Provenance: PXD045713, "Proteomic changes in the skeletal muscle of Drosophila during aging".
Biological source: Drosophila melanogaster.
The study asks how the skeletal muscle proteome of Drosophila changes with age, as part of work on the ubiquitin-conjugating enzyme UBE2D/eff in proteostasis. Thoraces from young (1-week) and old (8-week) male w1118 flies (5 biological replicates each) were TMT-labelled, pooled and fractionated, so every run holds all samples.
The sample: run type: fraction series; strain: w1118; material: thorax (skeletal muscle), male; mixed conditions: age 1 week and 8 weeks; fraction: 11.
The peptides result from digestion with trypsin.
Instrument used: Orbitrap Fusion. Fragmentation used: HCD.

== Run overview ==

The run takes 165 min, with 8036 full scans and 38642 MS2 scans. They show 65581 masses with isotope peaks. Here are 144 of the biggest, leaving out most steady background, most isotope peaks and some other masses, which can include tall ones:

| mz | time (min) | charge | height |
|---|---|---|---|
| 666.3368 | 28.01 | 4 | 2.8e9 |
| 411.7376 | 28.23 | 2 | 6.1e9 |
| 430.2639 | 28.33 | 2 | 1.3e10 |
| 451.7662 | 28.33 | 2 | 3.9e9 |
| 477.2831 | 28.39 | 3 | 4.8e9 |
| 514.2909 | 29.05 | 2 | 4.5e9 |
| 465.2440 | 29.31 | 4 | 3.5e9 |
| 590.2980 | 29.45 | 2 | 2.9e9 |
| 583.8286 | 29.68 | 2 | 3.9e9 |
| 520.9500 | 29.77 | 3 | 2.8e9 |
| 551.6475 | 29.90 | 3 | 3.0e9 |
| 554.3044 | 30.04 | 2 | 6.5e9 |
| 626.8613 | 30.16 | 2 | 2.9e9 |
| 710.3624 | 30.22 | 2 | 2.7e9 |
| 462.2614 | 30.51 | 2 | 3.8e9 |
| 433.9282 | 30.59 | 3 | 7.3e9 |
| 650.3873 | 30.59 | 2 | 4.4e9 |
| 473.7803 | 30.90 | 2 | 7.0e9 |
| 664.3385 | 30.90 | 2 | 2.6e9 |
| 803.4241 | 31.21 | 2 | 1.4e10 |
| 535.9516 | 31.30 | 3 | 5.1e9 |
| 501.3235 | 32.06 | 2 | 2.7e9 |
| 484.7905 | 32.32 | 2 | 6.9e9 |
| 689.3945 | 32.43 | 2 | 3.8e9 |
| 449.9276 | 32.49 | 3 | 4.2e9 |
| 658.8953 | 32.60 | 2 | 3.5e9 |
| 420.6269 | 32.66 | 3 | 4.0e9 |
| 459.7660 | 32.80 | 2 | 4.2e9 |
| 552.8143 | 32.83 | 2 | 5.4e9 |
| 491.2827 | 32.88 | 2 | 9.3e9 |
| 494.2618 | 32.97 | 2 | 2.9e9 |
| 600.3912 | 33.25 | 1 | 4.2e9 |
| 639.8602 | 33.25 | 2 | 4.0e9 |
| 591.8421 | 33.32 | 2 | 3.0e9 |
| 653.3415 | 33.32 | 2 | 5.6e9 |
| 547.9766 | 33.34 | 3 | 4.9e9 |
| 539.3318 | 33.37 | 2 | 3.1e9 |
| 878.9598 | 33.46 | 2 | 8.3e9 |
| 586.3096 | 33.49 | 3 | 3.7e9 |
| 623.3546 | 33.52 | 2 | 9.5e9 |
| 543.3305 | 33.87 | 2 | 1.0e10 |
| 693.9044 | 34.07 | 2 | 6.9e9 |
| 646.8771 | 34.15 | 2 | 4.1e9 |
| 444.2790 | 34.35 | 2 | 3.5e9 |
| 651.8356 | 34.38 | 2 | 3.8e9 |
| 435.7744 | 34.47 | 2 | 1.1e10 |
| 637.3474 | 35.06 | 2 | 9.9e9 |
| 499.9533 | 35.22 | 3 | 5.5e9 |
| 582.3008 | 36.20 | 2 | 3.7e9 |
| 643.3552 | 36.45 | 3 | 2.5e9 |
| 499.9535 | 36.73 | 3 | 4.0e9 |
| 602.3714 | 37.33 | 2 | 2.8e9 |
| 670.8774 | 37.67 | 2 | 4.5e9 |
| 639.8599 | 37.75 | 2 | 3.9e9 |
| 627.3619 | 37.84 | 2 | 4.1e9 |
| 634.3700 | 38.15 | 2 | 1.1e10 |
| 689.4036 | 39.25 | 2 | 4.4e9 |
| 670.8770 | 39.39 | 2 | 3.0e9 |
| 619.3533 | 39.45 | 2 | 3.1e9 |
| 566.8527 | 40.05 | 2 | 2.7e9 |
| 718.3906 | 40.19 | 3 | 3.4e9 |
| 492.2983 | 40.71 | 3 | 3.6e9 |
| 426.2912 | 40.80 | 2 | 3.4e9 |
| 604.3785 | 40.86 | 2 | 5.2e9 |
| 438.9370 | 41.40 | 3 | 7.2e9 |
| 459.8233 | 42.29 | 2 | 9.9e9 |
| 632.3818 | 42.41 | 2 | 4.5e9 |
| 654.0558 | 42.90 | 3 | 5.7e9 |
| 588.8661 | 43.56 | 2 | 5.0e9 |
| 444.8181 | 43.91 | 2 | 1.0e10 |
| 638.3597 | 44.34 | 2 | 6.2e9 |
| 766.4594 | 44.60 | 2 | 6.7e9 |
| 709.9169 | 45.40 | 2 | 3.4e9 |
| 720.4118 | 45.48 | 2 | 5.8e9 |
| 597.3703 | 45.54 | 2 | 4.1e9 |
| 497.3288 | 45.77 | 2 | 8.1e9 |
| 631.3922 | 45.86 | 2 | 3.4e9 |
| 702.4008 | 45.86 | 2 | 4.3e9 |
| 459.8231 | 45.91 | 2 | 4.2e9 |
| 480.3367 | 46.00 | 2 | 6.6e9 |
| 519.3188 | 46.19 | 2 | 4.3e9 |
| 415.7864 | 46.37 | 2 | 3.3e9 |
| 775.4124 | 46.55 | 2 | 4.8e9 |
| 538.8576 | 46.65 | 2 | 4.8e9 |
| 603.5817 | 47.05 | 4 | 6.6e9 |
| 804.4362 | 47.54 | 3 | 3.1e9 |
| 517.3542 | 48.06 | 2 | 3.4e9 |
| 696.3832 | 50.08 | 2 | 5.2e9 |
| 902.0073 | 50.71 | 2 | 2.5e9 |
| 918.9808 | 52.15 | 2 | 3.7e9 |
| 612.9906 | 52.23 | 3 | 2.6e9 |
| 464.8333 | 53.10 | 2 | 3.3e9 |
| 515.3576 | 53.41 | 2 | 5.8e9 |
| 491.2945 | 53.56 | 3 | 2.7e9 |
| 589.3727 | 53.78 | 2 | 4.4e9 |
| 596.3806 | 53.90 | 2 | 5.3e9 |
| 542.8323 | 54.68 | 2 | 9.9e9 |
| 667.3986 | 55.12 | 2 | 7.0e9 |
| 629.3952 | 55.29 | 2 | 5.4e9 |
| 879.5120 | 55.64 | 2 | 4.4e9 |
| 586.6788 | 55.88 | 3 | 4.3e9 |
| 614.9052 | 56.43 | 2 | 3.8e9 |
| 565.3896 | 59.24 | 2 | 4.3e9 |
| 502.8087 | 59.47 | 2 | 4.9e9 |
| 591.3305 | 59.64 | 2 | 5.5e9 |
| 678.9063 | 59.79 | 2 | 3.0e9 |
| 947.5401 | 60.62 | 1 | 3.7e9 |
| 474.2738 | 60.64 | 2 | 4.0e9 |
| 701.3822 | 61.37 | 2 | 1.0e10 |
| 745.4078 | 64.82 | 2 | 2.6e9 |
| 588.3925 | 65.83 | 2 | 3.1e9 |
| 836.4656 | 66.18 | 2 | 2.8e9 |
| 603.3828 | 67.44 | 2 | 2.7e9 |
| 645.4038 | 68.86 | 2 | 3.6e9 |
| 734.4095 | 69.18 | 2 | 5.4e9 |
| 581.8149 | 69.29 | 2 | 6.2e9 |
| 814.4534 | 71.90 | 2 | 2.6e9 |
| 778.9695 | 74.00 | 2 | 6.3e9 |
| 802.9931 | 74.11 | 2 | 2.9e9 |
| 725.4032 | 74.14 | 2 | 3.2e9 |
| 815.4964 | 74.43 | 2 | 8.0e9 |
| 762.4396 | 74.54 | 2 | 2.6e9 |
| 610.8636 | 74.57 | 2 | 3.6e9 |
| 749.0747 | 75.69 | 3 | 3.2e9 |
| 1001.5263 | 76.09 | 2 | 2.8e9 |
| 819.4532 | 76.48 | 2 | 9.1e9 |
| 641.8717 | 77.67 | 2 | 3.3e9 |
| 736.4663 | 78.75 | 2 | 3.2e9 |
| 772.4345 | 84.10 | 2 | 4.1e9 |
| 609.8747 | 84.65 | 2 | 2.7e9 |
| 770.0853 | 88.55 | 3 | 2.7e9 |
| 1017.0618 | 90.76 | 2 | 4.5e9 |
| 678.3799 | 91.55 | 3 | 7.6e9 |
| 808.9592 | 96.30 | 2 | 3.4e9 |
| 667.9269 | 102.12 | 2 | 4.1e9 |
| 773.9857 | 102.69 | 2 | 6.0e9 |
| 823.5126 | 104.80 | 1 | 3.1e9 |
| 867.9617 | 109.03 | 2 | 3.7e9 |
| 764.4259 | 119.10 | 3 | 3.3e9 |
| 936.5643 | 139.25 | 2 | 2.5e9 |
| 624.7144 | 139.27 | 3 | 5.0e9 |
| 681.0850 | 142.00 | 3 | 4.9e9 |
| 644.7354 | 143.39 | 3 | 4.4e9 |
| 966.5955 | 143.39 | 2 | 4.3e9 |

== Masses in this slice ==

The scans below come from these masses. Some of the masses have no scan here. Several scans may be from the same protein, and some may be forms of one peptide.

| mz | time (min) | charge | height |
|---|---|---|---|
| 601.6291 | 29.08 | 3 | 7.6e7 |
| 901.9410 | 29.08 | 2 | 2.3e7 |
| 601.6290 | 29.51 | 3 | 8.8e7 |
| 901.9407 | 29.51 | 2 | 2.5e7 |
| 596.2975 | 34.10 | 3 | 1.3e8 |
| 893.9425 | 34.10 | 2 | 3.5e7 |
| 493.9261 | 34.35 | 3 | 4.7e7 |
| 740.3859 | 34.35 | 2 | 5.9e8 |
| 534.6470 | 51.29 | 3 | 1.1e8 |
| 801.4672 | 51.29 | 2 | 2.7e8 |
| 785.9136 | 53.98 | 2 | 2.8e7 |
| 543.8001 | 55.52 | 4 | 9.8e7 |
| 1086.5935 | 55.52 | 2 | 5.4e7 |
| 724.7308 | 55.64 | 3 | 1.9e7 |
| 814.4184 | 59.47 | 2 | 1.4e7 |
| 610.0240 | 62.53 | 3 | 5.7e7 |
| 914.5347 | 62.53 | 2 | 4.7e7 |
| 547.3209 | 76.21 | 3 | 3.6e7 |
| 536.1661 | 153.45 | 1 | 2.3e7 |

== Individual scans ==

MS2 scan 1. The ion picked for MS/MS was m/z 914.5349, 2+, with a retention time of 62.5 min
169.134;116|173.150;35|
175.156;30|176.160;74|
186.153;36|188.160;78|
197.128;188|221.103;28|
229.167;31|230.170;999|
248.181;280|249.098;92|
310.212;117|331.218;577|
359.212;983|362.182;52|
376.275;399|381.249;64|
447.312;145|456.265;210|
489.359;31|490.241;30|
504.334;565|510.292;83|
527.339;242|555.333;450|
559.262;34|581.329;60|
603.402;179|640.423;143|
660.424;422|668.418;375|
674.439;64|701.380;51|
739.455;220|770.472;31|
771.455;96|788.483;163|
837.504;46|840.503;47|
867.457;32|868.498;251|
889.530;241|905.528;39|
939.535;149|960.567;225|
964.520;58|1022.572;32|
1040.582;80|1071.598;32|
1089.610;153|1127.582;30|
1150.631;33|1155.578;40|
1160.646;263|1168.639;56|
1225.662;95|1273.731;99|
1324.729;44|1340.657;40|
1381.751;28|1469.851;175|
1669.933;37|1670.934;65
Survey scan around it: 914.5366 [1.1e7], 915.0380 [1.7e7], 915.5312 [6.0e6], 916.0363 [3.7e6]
Fragment ions: [(376.275, "y1+"), (447.312, "y2+"), (504.334, "y3+"), (603.402, "y4+"), (660.424, "y5+"), (788.483, "y6+"), (889.530, "y7+"), (960.567, "y8+"), (1089.610, "y9+"), (1160.646, "y10+"), (1273.731, "y11+"), (1469.851, "y13+"), (359.212, "b1+"), (456.265, "b2+"), (555.333, "b3+"), (668.418, "b4+"), (739.455, "b5+"), (868.498, "b6+"), (939.535, "b7+"), (1040.582, "b8+"), (1168.639, "b9+"), (1225.662, "b10+"), (1324.729, "b11+"), (1381.751, "b12+"), (771.455, "y6-NH3+"), (1071.598, "y9-H2O+"), (1022.572, "b8-H2O+"), (1150.631, "b9-H2O+"), (331.218, "a1+"), (527.339, "a3+"), (640.423, "a4+"), (840.503, "a6+"), (905.528, "p-H2O++"), (169.134, "int. PV-CO"), (197.128, "int. PV"), (310.212, "int. PVI"), (381.249, "int. PVIA"), (510.292, "int. PVIAE"), (581.329, "int. PVIAEA"), (230.170, "tag ion")]
Proposed peptides:
1) [TMT6plex]-EPVIAEATQGVGAK[TMT6plex] [99%]
From: Trifunctional purine biosynthetic protein adenosine-3 (Gart, P00967)

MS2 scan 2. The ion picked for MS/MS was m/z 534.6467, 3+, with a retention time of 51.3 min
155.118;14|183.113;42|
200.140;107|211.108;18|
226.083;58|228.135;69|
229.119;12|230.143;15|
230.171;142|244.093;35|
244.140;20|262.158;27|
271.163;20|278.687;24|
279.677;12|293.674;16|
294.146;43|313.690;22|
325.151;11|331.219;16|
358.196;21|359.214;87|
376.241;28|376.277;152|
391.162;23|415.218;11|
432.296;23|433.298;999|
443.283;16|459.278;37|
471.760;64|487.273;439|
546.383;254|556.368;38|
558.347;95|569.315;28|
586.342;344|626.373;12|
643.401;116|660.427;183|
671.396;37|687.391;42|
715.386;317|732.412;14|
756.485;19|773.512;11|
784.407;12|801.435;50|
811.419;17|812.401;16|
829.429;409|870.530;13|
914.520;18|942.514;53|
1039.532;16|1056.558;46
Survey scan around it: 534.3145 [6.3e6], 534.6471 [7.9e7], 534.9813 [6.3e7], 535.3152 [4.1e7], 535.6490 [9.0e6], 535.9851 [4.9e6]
Fragment ions: [(376.277, "y1+"), (433.298, "y2+"), (546.383, "y3+"), (660.427, "y4+"), (773.512, "y5+"), (359.214, "b1+"), (487.273, "b2+"), (586.342, "b3+"), (715.386, "b4+"), (829.429, "b5+"), (942.514, "b6+"), (1056.558, "b7+"), (643.401, "y4-NH3+"), (756.485, "y5-NH3+"), (870.530, "y6-NH3+"), (569.315, "b3-NH3+"), (811.419, "b5-H2O+"), (812.401, "b5-NH3+"), (1039.532, "b7-NH3+"), (331.219, "a1+"), (459.278, "a2+"), (558.347, "a3+"), (687.391, "a4+"), (801.435, "a5+"), (914.520, "a6+"), (200.140, "int. QV-CO"), (211.108, "int. VE-H2O"), (226.083, "int. EN-H2O"), (228.135, "int. QV"), (229.119, "int. VE"), (244.093, "int. EN"), (230.171, "tag ion")]
Proposed peptides:
1) [TMT6plex]-EQVENLNIGK[TMT6plex] [99%]
From: Thioredoxin domain-containing protein 5 homolog (prtp, Q9VYV3)

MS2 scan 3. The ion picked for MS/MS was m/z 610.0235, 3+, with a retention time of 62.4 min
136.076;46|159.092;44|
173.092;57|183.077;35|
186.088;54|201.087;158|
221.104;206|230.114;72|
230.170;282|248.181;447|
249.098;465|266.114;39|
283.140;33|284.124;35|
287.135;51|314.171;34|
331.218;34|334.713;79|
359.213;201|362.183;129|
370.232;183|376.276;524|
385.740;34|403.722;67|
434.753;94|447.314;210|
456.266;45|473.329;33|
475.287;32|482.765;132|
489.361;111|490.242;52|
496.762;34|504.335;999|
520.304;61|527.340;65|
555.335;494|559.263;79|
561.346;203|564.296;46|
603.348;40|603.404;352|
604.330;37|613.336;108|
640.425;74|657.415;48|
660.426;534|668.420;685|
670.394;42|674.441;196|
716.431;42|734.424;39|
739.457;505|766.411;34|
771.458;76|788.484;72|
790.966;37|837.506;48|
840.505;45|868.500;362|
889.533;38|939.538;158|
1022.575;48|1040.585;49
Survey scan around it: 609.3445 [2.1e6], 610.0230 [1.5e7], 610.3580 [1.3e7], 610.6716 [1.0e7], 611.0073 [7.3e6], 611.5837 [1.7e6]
Same neutral mass as scan 1, at another charge and at about the same time. Recurring here: that scan's b8+, y1+, y2+, y3+, y4+, y5+, y6+ and y7+.
Fragment ions: [(376.276, "y1+"), (447.314, "y2+"), (504.335, "y3+"), (603.404, "y4+"), (660.426, "y5+"), (788.484, "y6+"), (889.533, "y7+"), (359.213, "b1+"), (456.266, "b2+"), (555.335, "b3+"), (668.420, "b4+"), (739.457, "b5+"), (868.500, "b6+"), (939.538, "b7+"), (1040.585, "b8+"), (771.458, "y6-NH3+"), (1022.575, "b8-H2O+"), (331.218, "a1+"), (527.340, "a3+"), (640.425, "a4+"), (840.505, "a6+"), (173.092, "int. AT"), (183.077, "int. AE-H2O"), (186.088, "int. QG"), (201.087, "int. AE"), (230.114, "int. TQ"), (287.135, "int. TQG"), (314.171, "int. IAE"), (230.170, "tag ion")]
Proposed peptides:
1) [TMT6plex]-EPVIAEATQGVGAK[TMT6plex] [99%]
From: Trifunctional purine biosynthetic protein adenosine-3 (Gart, P00967)

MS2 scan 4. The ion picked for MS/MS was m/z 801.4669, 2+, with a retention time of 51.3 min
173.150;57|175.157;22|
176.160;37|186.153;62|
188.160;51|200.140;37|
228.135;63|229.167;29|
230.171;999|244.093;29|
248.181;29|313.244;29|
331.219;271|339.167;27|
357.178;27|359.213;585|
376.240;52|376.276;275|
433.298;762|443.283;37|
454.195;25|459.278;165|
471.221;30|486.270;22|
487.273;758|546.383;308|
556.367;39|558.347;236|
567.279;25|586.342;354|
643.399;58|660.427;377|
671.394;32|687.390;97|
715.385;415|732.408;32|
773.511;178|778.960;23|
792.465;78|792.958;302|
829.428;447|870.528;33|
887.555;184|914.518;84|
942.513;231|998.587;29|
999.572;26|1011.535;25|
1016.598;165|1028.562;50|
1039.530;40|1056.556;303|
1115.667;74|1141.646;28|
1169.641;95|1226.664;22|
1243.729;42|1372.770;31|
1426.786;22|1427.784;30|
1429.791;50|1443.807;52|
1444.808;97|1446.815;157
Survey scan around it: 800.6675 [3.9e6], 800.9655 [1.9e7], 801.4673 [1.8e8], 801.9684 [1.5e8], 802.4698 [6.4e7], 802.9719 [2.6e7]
The same neutral mass as scan 2, at another charge and at about the same time. Shared peaks include scan 2's b5+, b6+, b7+, y1+, y2+, y3+, y4+ and y5+.
Fragment ions: [(376.276, "y1+"), (433.298, "y2+"), (546.383, "y3+"), (660.427, "y4+"), (773.511, "y5+"), (887.555, "y6+"), (1016.598, "y7+"), (1115.667, "y8+"), (1243.729, "y9+"), (359.213, "b1+"), (487.273, "b2+"), (586.342, "b3+"), (715.385, "b4+"), (829.428, "b5+"), (942.513, "b6+"), (1056.556, "b7+"), (1169.641, "b8+"), (1226.664, "b9+"), (643.399, "y4-NH3+"), (870.528, "y6-NH3+"), (998.587, "y7-H2O+"), (999.572, "y7-NH3+"), (1039.530, "b7-NH3+"), (331.219, "a1+"), (459.278, "a2+"), (558.347, "a3+"), (687.390, "a4+"), (914.518, "a6+"), (1028.562, "a7+"), (1141.646, "a8+"), (792.465, "p-H2O++"), (792.958, "p-NH3++"), (200.140, "int. QV-CO"), (228.135, "int. QV"), (244.093, "int. EN"), (339.167, "int. QVE-H2O"), (357.178, "int. QVE"), (471.221, "int. QVEN"), (230.171, "tag ion")]
Proposed peptides:
1) [TMT6plex]-EQVENLNIGK[TMT6plex] [99%]
From: Thioredoxin domain-containing protein 5 homolog (prtp, Q9VYV3)

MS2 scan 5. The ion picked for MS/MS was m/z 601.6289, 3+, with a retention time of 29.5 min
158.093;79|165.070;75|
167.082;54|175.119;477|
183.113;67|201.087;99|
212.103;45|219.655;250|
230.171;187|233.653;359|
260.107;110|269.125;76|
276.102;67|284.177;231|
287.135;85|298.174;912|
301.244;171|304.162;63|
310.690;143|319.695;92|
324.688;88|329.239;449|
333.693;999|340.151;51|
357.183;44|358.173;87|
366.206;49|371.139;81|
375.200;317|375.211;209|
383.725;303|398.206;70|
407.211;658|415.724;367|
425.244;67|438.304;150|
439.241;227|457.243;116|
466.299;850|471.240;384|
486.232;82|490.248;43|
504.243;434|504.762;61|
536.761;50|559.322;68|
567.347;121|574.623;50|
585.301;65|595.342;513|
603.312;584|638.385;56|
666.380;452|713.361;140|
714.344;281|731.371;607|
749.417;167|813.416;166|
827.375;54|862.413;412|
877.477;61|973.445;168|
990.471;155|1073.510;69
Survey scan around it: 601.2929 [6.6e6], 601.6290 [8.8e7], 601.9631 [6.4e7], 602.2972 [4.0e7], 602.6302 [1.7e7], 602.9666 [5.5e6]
Fragment ions: [(175.119, "y1+"), (304.162, "y2+"), (375.200, "y3+"), (504.243, "y4+"), (603.312, "y5+"), (731.371, "y6+"), (862.413, "y7+"), (990.471, "y8+"), (329.239, "b1+"), (466.299, "b2+"), (233.653, "b2++"), (595.342, "b3+"), (298.174, "b3++"), (666.380, "b4+"), (333.693, "b4++"), (813.416, "b5+"), (407.211, "b5++"), (471.240, "b6++"), (536.761, "b7++"), (158.093, "y1-NH3+"), (287.135, "y2-NH3+"), (358.173, "y3-NH3+"), (486.232, "y4-H2O+"), (585.301, "y5-H2O+"), (713.361, "y6-H2O+"), (714.344, "y6-NH3+"), (973.445, "y8-NH3+"), (1073.510, "y9-CH4SO+"), (324.688, "b4-H2O++"), (749.417, "b5-CH4SO+"), (398.206, "b5-H2O++"), (877.477, "b6-CH4SO+"), (301.244, "a1+"), (438.304, "a2+"), (567.347, "a3+"), (638.385, "a4+"), (201.087, "int. EA"), (260.107, "int. QM"), (276.102, "int. M[Oxidation]Q"), (230.171, "tag ion")]
Proposed peptides:
1) [TMT6plex]-VHEAM[Oxidation]QMQVEAER [99%]
From: SD03319p (Stoml2, Q8T3K9)

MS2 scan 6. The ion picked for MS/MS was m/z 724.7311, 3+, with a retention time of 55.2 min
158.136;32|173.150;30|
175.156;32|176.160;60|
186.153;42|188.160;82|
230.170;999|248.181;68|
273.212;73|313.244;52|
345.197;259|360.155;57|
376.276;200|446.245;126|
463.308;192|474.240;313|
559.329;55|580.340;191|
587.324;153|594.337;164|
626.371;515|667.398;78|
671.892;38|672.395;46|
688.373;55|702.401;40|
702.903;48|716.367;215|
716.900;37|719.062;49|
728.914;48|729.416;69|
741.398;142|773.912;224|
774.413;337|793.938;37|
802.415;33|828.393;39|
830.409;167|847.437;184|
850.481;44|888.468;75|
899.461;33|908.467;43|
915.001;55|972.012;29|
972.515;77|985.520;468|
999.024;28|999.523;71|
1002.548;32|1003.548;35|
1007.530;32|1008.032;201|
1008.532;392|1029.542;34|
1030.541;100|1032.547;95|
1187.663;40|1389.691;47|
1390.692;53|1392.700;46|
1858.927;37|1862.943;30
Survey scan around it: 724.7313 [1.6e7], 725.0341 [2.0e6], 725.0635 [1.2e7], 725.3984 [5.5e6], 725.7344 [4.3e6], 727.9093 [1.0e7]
Fragment ions: [(376.276, "y1+"), (463.308, "y2+"), (626.371, "y3+"), (741.398, "y4+"), (888.468, "y5+"), (985.520, "y6+"), (671.892, "y7++"), (728.914, "y8++"), (345.197, "b1+"), (474.240, "b2+"), (587.324, "b3+"), (716.367, "b4+"), (830.409, "b5+"), (1187.663, "b6+"), (594.337, "b6++"), (773.912, "b9++"), (446.245, "a2+"), (559.329, "a3+"), (688.373, "a4+"), (802.415, "a5+"), (719.062, "p-NH3+++"), (360.155, "int. PFD"), (230.170, "tag ion"), (672.395, "y7++ 13C"), (729.416, "y8++ 13C"), (774.413, "b9++ 13C")]
Proposed peptides:
1) [TMT6plex]-DELENK[TMT6plex]PFDYSK[TMT6plex] [99%]
From: MICOS complex subunit Mic60 (Mitofilin, P91928)

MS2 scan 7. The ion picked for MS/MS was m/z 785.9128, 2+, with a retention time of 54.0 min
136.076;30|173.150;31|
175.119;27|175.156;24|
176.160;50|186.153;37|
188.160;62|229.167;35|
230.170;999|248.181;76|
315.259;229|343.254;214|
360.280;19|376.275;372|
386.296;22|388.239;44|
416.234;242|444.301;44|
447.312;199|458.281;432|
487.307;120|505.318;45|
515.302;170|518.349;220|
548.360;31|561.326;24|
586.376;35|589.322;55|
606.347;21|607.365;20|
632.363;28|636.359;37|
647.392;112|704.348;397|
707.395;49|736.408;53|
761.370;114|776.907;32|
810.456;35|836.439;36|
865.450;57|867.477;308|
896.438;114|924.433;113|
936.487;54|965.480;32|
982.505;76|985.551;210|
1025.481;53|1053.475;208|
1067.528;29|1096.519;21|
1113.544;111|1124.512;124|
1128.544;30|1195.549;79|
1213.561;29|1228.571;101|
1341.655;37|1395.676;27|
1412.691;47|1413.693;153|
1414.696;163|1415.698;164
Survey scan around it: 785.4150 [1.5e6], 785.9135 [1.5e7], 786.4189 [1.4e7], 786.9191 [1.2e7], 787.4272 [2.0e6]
Fragment ions: [(376.275, "y1+"), (447.312, "y2+"), (518.349, "y3+"), (647.392, "y4+"), (810.456, "y5+"), (867.477, "y6+"), (982.505, "y7+"), (1113.544, "y8+"), (1228.571, "y9+"), (343.254, "b1+"), (458.281, "b2+"), (589.322, "b3+"), (704.348, "b4+"), (761.370, "b5+"), (924.433, "b6+"), (1053.475, "b7+"), (1124.512, "b8+"), (1195.549, "b9+"), (965.480, "y7-NH3+"), (1096.519, "y8-NH3+"), (315.259, "a1+"), (561.326, "a3+"), (896.438, "a6+"), (1025.481, "a7+"), (776.907, "p-H2O++"), (136.076, "imm(Y)"), (230.170, "tag ion")]
Proposed peptides:
1) [TMT6plex]-IDMDGYEAAK[TMT6plex] [99%]
From: Alanine--tRNA ligase, cytoplasmic (AlaRS, Q9VLM8)
Probably mixed in: [TMT6plex]-ITYEEAMEK[TMT6plex]/2 at m/z 786.42, with b2+ 444.301, y2+ 505.318, b3+ 607.365, y3+ 636.359, y4+ 707.395, b4+ 736.408, y5+ 836.439, b5+ 865.450, b6+ 936.487, b7+ 1067.528, y7+ 1128.544

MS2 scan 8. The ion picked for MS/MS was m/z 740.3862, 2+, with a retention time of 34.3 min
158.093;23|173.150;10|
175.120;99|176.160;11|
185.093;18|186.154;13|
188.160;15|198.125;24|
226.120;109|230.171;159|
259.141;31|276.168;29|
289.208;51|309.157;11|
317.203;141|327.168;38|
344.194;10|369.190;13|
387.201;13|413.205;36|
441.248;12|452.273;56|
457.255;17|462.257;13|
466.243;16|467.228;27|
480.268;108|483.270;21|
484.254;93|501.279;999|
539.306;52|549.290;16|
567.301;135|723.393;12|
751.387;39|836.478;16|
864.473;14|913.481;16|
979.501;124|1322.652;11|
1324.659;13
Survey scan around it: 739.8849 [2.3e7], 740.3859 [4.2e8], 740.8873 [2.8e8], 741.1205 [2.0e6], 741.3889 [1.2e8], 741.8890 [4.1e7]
Fragment ions: [(175.120, "y1+"), (276.168, "y2+"), (501.279, "y4+"), (913.481, "y8+"), (317.203, "b1+"), (480.268, "b2+"), (567.301, "b3+"), (751.387, "b5+"), (864.473, "b6+"), (979.501, "b7+"), (158.093, "y1-NH3+"), (259.141, "y2-NH3+"), (387.201, "y3-NH3+"), (483.270, "y4-H2O+"), (484.254, "y4-NH3+"), (462.257, "b2-H2O+"), (549.290, "b3-H2O+"), (289.208, "a1+"), (452.273, "a2+"), (539.306, "a3+"), (723.393, "a5+"), (836.478, "a6+"), (185.093, "int. SP"), (198.125, "int. PQ-CO"), (226.120, "int. PQ"), (309.157, "int. PQT-H2O"), (327.168, "int. PQT"), (413.205, "int. PSID"), (230.171, "tag ion")]
Proposed peptides:
1) [TMT6plex]-SYSPSIDPQTR [99%]
From: Tetraspanin (Tsp5D, M9PDV2)

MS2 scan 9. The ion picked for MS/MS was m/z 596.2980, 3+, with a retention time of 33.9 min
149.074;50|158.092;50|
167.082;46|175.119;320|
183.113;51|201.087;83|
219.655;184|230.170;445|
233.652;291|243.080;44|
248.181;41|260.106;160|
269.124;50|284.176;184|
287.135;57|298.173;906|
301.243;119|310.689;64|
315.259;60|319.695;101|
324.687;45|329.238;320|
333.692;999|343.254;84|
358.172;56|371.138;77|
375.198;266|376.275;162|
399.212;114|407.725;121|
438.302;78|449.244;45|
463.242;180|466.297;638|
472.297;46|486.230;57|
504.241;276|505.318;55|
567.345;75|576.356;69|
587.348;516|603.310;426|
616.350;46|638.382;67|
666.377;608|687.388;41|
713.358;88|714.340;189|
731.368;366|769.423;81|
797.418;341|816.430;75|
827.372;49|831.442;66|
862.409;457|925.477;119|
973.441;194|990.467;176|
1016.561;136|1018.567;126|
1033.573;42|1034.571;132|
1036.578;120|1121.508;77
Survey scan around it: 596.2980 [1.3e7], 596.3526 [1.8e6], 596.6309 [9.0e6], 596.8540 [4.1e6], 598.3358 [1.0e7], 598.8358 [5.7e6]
Relative to scan 5, this peptide measures about 15.99 Da lighter. Recurring here: scan 5's b4++, y1+, y3+, y4+, y5+, y6+, y7+ and y8+. Moved by the same mass, divided by the ion's charge: scan 5's b5+ to 797.418, b5++ to 399.212, b6++ to 463.242.
Fragment ions: [(175.119, "y1+"), (375.198, "y3+"), (504.241, "y4+"), (603.310, "y5+"), (731.368, "y6+"), (862.409, "y7+"), (990.467, "y8+"), (1121.508, "y9+"), (329.238, "b1+"), (466.297, "b2+"), (233.652, "b2++"), (298.173, "b3++"), (666.377, "b4+"), (333.692, "b4++"), (797.418, "b5+"), (399.212, "b5++"), (925.477, "b6+"), (463.242, "b6++"), (158.092, "y1-NH3+"), (287.135, "y2-NH3+"), (358.172, "y3-NH3+"), (486.230, "y4-H2O+"), (713.358, "y6-H2O+"), (714.340, "y6-NH3+"), (973.441, "y8-NH3+"), (324.687, "b4-H2O++"), (301.243, "a1+"), (438.302, "a2+"), (567.345, "a3+"), (638.382, "a4+"), (769.423, "a5+"), (201.087, "int. EA"), (260.106, "int. MQ"), (230.170, "tag ion")]
Proposed peptides:
1) [TMT6plex]-VHEAMQMQVEAER [99%]
From: SD03319p (Stoml2, Q8T3K9)

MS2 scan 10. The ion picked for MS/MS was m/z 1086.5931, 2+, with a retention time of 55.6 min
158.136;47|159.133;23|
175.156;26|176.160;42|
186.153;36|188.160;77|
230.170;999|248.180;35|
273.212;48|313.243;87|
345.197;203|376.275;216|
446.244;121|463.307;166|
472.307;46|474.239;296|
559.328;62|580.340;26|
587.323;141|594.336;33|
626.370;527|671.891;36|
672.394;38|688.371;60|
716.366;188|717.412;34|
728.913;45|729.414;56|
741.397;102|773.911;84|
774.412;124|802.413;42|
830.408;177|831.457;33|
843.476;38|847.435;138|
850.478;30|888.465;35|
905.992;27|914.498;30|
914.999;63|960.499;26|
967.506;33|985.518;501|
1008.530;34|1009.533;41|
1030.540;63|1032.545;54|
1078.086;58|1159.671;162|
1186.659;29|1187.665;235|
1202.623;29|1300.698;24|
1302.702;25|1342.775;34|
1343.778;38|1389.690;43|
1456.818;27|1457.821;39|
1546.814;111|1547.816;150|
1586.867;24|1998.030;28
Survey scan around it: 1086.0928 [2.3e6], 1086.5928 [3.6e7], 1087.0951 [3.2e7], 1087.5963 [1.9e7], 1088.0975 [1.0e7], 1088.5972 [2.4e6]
The same neutral mass as scan 6, at another charge and at about the same time. Recurring here: that scan's y1+, y2+, y3+, y4+, y5+, y6+, y7++ and y8++.
Fragment ions: [(376.275, "y1+"), (463.307, "y2+"), (626.370, "y3+"), (741.397, "y4+"), (888.465, "y5+"), (985.518, "y6+"), (1342.775, "y7+"), (671.891, "y7++"), (1456.818, "y8+"), (728.913, "y8++"), (914.498, "y11++"), (345.197, "b1+"), (474.239, "b2+"), (587.323, "b3+"), (716.366, "b4+"), (830.408, "b5+"), (1187.665, "b6+"), (594.336, "b6++"), (1546.814, "b9+"), (773.911, "b9++"), (967.506, "y6-H2O+"), (905.992, "y11-NH3++"), (446.244, "a2+"), (559.328, "a3+"), (688.371, "a4+"), (802.413, "a5+"), (1159.671, "a6+"), (1078.086, "p-NH3++"), (472.307, "int. NK[TMT6plex]"), (717.412, "int. K[TMT6plex]PFD"), (230.170, "tag ion"), (672.394, "y7++ 13C"), (729.414, "y8++ 13C"), (774.412, "b9++ 13C"), (914.999, "y11++ 13C"), (1343.778, "y7+ 13C"), (1457.821, "y8+ 13C"), (1547.816, "b9+ 13C")]
Proposed peptides:
1) [TMT6plex]-DELENK[TMT6plex]PFDYSK[TMT6plex] [99%]
From: MICOS complex subunit Mic60 (Mitofilin, P91928)

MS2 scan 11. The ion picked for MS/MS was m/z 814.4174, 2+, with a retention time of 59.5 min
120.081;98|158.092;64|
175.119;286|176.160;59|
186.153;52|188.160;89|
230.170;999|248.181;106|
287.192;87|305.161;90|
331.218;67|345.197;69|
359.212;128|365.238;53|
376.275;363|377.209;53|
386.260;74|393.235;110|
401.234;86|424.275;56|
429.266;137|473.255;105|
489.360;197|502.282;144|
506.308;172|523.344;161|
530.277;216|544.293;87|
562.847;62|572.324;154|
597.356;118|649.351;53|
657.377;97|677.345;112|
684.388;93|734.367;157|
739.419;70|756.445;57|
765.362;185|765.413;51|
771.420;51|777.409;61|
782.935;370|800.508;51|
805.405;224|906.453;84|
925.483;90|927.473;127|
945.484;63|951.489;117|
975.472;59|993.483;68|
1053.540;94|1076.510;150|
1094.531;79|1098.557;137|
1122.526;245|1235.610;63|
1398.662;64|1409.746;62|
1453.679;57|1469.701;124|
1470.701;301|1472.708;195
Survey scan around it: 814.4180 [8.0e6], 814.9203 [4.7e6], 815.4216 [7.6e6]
Fragment ions: [(175.119, "y1+"), (506.308, "y4+"), (951.489, "y9+"), (1098.557, "y10+"), (287.192, "b1+"), (401.234, "b2+"), (530.277, "b3+"), (677.345, "b4+"), (734.367, "b5+"), (805.405, "b6+"), (906.453, "b7+"), (993.483, "b8+"), (1122.526, "b9+"), (1235.610, "b10+"), (158.092, "y1-NH3+"), (305.161, "y2-NH3+"), (975.472, "b8-H2O+"), (502.282, "a3+"), (649.351, "a4+"), (777.409, "a6+"), (1094.531, "a9+"), (120.081, "imm(F)"), (230.170, "tag ion")]
Proposed peptides:
1) [TMT6plex]-GNEFGATSEIAFR [99%]
From: RE23381p (Dmel\CG5541, Q9VXZ2)

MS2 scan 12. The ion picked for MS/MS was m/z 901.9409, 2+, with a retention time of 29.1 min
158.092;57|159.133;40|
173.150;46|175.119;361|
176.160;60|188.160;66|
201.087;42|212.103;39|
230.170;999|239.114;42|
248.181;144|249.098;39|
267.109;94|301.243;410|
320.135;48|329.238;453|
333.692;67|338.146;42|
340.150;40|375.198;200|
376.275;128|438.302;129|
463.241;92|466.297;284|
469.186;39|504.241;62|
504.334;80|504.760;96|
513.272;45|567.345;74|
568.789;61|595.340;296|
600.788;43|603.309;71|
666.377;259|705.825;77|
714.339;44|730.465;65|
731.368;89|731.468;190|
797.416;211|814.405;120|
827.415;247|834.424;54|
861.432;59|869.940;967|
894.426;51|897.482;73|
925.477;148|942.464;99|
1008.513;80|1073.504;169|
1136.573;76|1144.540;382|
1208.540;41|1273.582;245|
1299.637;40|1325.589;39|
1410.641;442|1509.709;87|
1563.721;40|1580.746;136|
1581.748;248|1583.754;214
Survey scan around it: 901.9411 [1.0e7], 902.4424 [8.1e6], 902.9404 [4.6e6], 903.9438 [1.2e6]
The same neutral mass as scan 5, at another charge and at about the same time. A modification may sit on another residue here, which would move the fragments between the two sites. Shared peaks include scan 5's b2+, b3+, b4+, y1+, y3+, y4+, y5+ and y6+.
Fragment ions: [(175.119, "y1+"), (375.198, "y3+"), (504.241, "y4+"), (603.309, "y5+"), (731.368, "y6+"), (1208.540, "y10+"), (329.238, "b1+"), (466.297, "b2+"), (595.340, "b3+"), (666.377, "b4+"), (797.416, "b5+"), (925.477, "b6+"), (463.241, "b6++"), (600.788, "b8++"), (1299.637, "b9+"), (158.092, "y1-NH3+"), (714.339, "y6-NH3+"), (814.405, "y7-CH4SO+"), (942.464, "y8-CH4SO+"), (1073.504, "y9-CH4SO+"), (1144.540, "y10-CH4SO+"), (1273.582, "y11-CH4SO+"), (1410.641, "y12-CH4SO+"), (1008.513, "b7-CH4SO+"), (1136.573, "b8-CH4SO+"), (301.243, "a1+"), (438.302, "a2+"), (567.345, "a3+"), (897.482, "a6+"), (869.940, "p-CH4SO++"), (320.135, "int. HEA-H2O"), (338.146, "int. HEA"), (469.186, "int. HEAM"), (230.170, "tag ion")]
Proposed peptides:
1) [TMT6plex]-VHEAMQM[Oxidation]QVEAER [99%]
From: SD03319p (Stoml2, Q8T3K9)

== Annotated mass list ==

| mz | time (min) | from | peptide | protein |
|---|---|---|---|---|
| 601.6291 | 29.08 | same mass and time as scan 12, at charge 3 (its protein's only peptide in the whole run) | [TMT6plex]-VHEAMQM[Oxidation]QVEAER | Stoml2 (rests on one peptide) |
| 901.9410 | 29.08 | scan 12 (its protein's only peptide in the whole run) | [TMT6plex]-VHEAMQM[Oxidation]QVEAER | Stoml2 (rests on one peptide) |
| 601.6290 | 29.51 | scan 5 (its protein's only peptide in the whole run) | [TMT6plex]-VHEAM[Oxidation]QMQVEAER | Stoml2 (rests on one peptide) |
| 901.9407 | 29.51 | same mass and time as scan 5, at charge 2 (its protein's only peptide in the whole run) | [TMT6plex]-VHEAM[Oxidation]QMQVEAER | Stoml2 (rests on one peptide) |
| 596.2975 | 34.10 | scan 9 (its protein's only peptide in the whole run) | [TMT6plex]-VHEAMQMQVEAER | Stoml2 (rests on one peptide) |
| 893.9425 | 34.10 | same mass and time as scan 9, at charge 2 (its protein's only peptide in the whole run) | [TMT6plex]-VHEAMQMQVEAER | Stoml2 (rests on one peptide) |
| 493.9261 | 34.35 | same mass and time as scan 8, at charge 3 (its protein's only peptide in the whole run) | [TMT6plex]-SYSPSIDPQTR | Tsp5D (rests on one peptide) |
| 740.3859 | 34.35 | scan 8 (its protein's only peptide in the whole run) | [TMT6plex]-SYSPSIDPQTR | Tsp5D (rests on one peptide) |
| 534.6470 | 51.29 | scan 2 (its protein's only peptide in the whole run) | [TMT6plex]-EQVENLNIGK[TMT6plex] | prtp (rests on one peptide) |
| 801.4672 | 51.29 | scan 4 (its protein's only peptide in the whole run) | [TMT6plex]-EQVENLNIGK[TMT6plex] | prtp (rests on one peptide) |
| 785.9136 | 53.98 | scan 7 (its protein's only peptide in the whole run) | [TMT6plex]-IDMDGYEAAK[TMT6plex] | AlaRS (rests on one peptide) |
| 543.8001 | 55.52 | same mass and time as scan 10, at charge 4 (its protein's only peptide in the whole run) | [TMT6plex]-DELENK[TMT6plex]PFDYSK[TMT6plex] | Mitofilin (rests on one peptide) |
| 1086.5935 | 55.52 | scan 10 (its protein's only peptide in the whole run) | [TMT6plex]-DELENK[TMT6plex]PFDYSK[TMT6plex] | Mitofilin (rests on one peptide) |
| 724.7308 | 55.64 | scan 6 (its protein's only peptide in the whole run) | [TMT6plex]-DELENK[TMT6plex]PFDYSK[TMT6plex] | Mitofilin (rests on one peptide) |
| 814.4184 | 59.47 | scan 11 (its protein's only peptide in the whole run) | [TMT6plex]-GNEFGATSEIAFR | RE23381p (Q9VXZ2) (rests on one peptide) |
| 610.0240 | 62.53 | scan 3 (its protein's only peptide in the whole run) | [TMT6plex]-EPVIAEATQGVGAK[TMT6plex] | Gart (rests on one peptide) |
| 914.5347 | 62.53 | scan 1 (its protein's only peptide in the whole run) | [TMT6plex]-EPVIAEATQGVGAK[TMT6plex] | Gart (rests on one peptide) |
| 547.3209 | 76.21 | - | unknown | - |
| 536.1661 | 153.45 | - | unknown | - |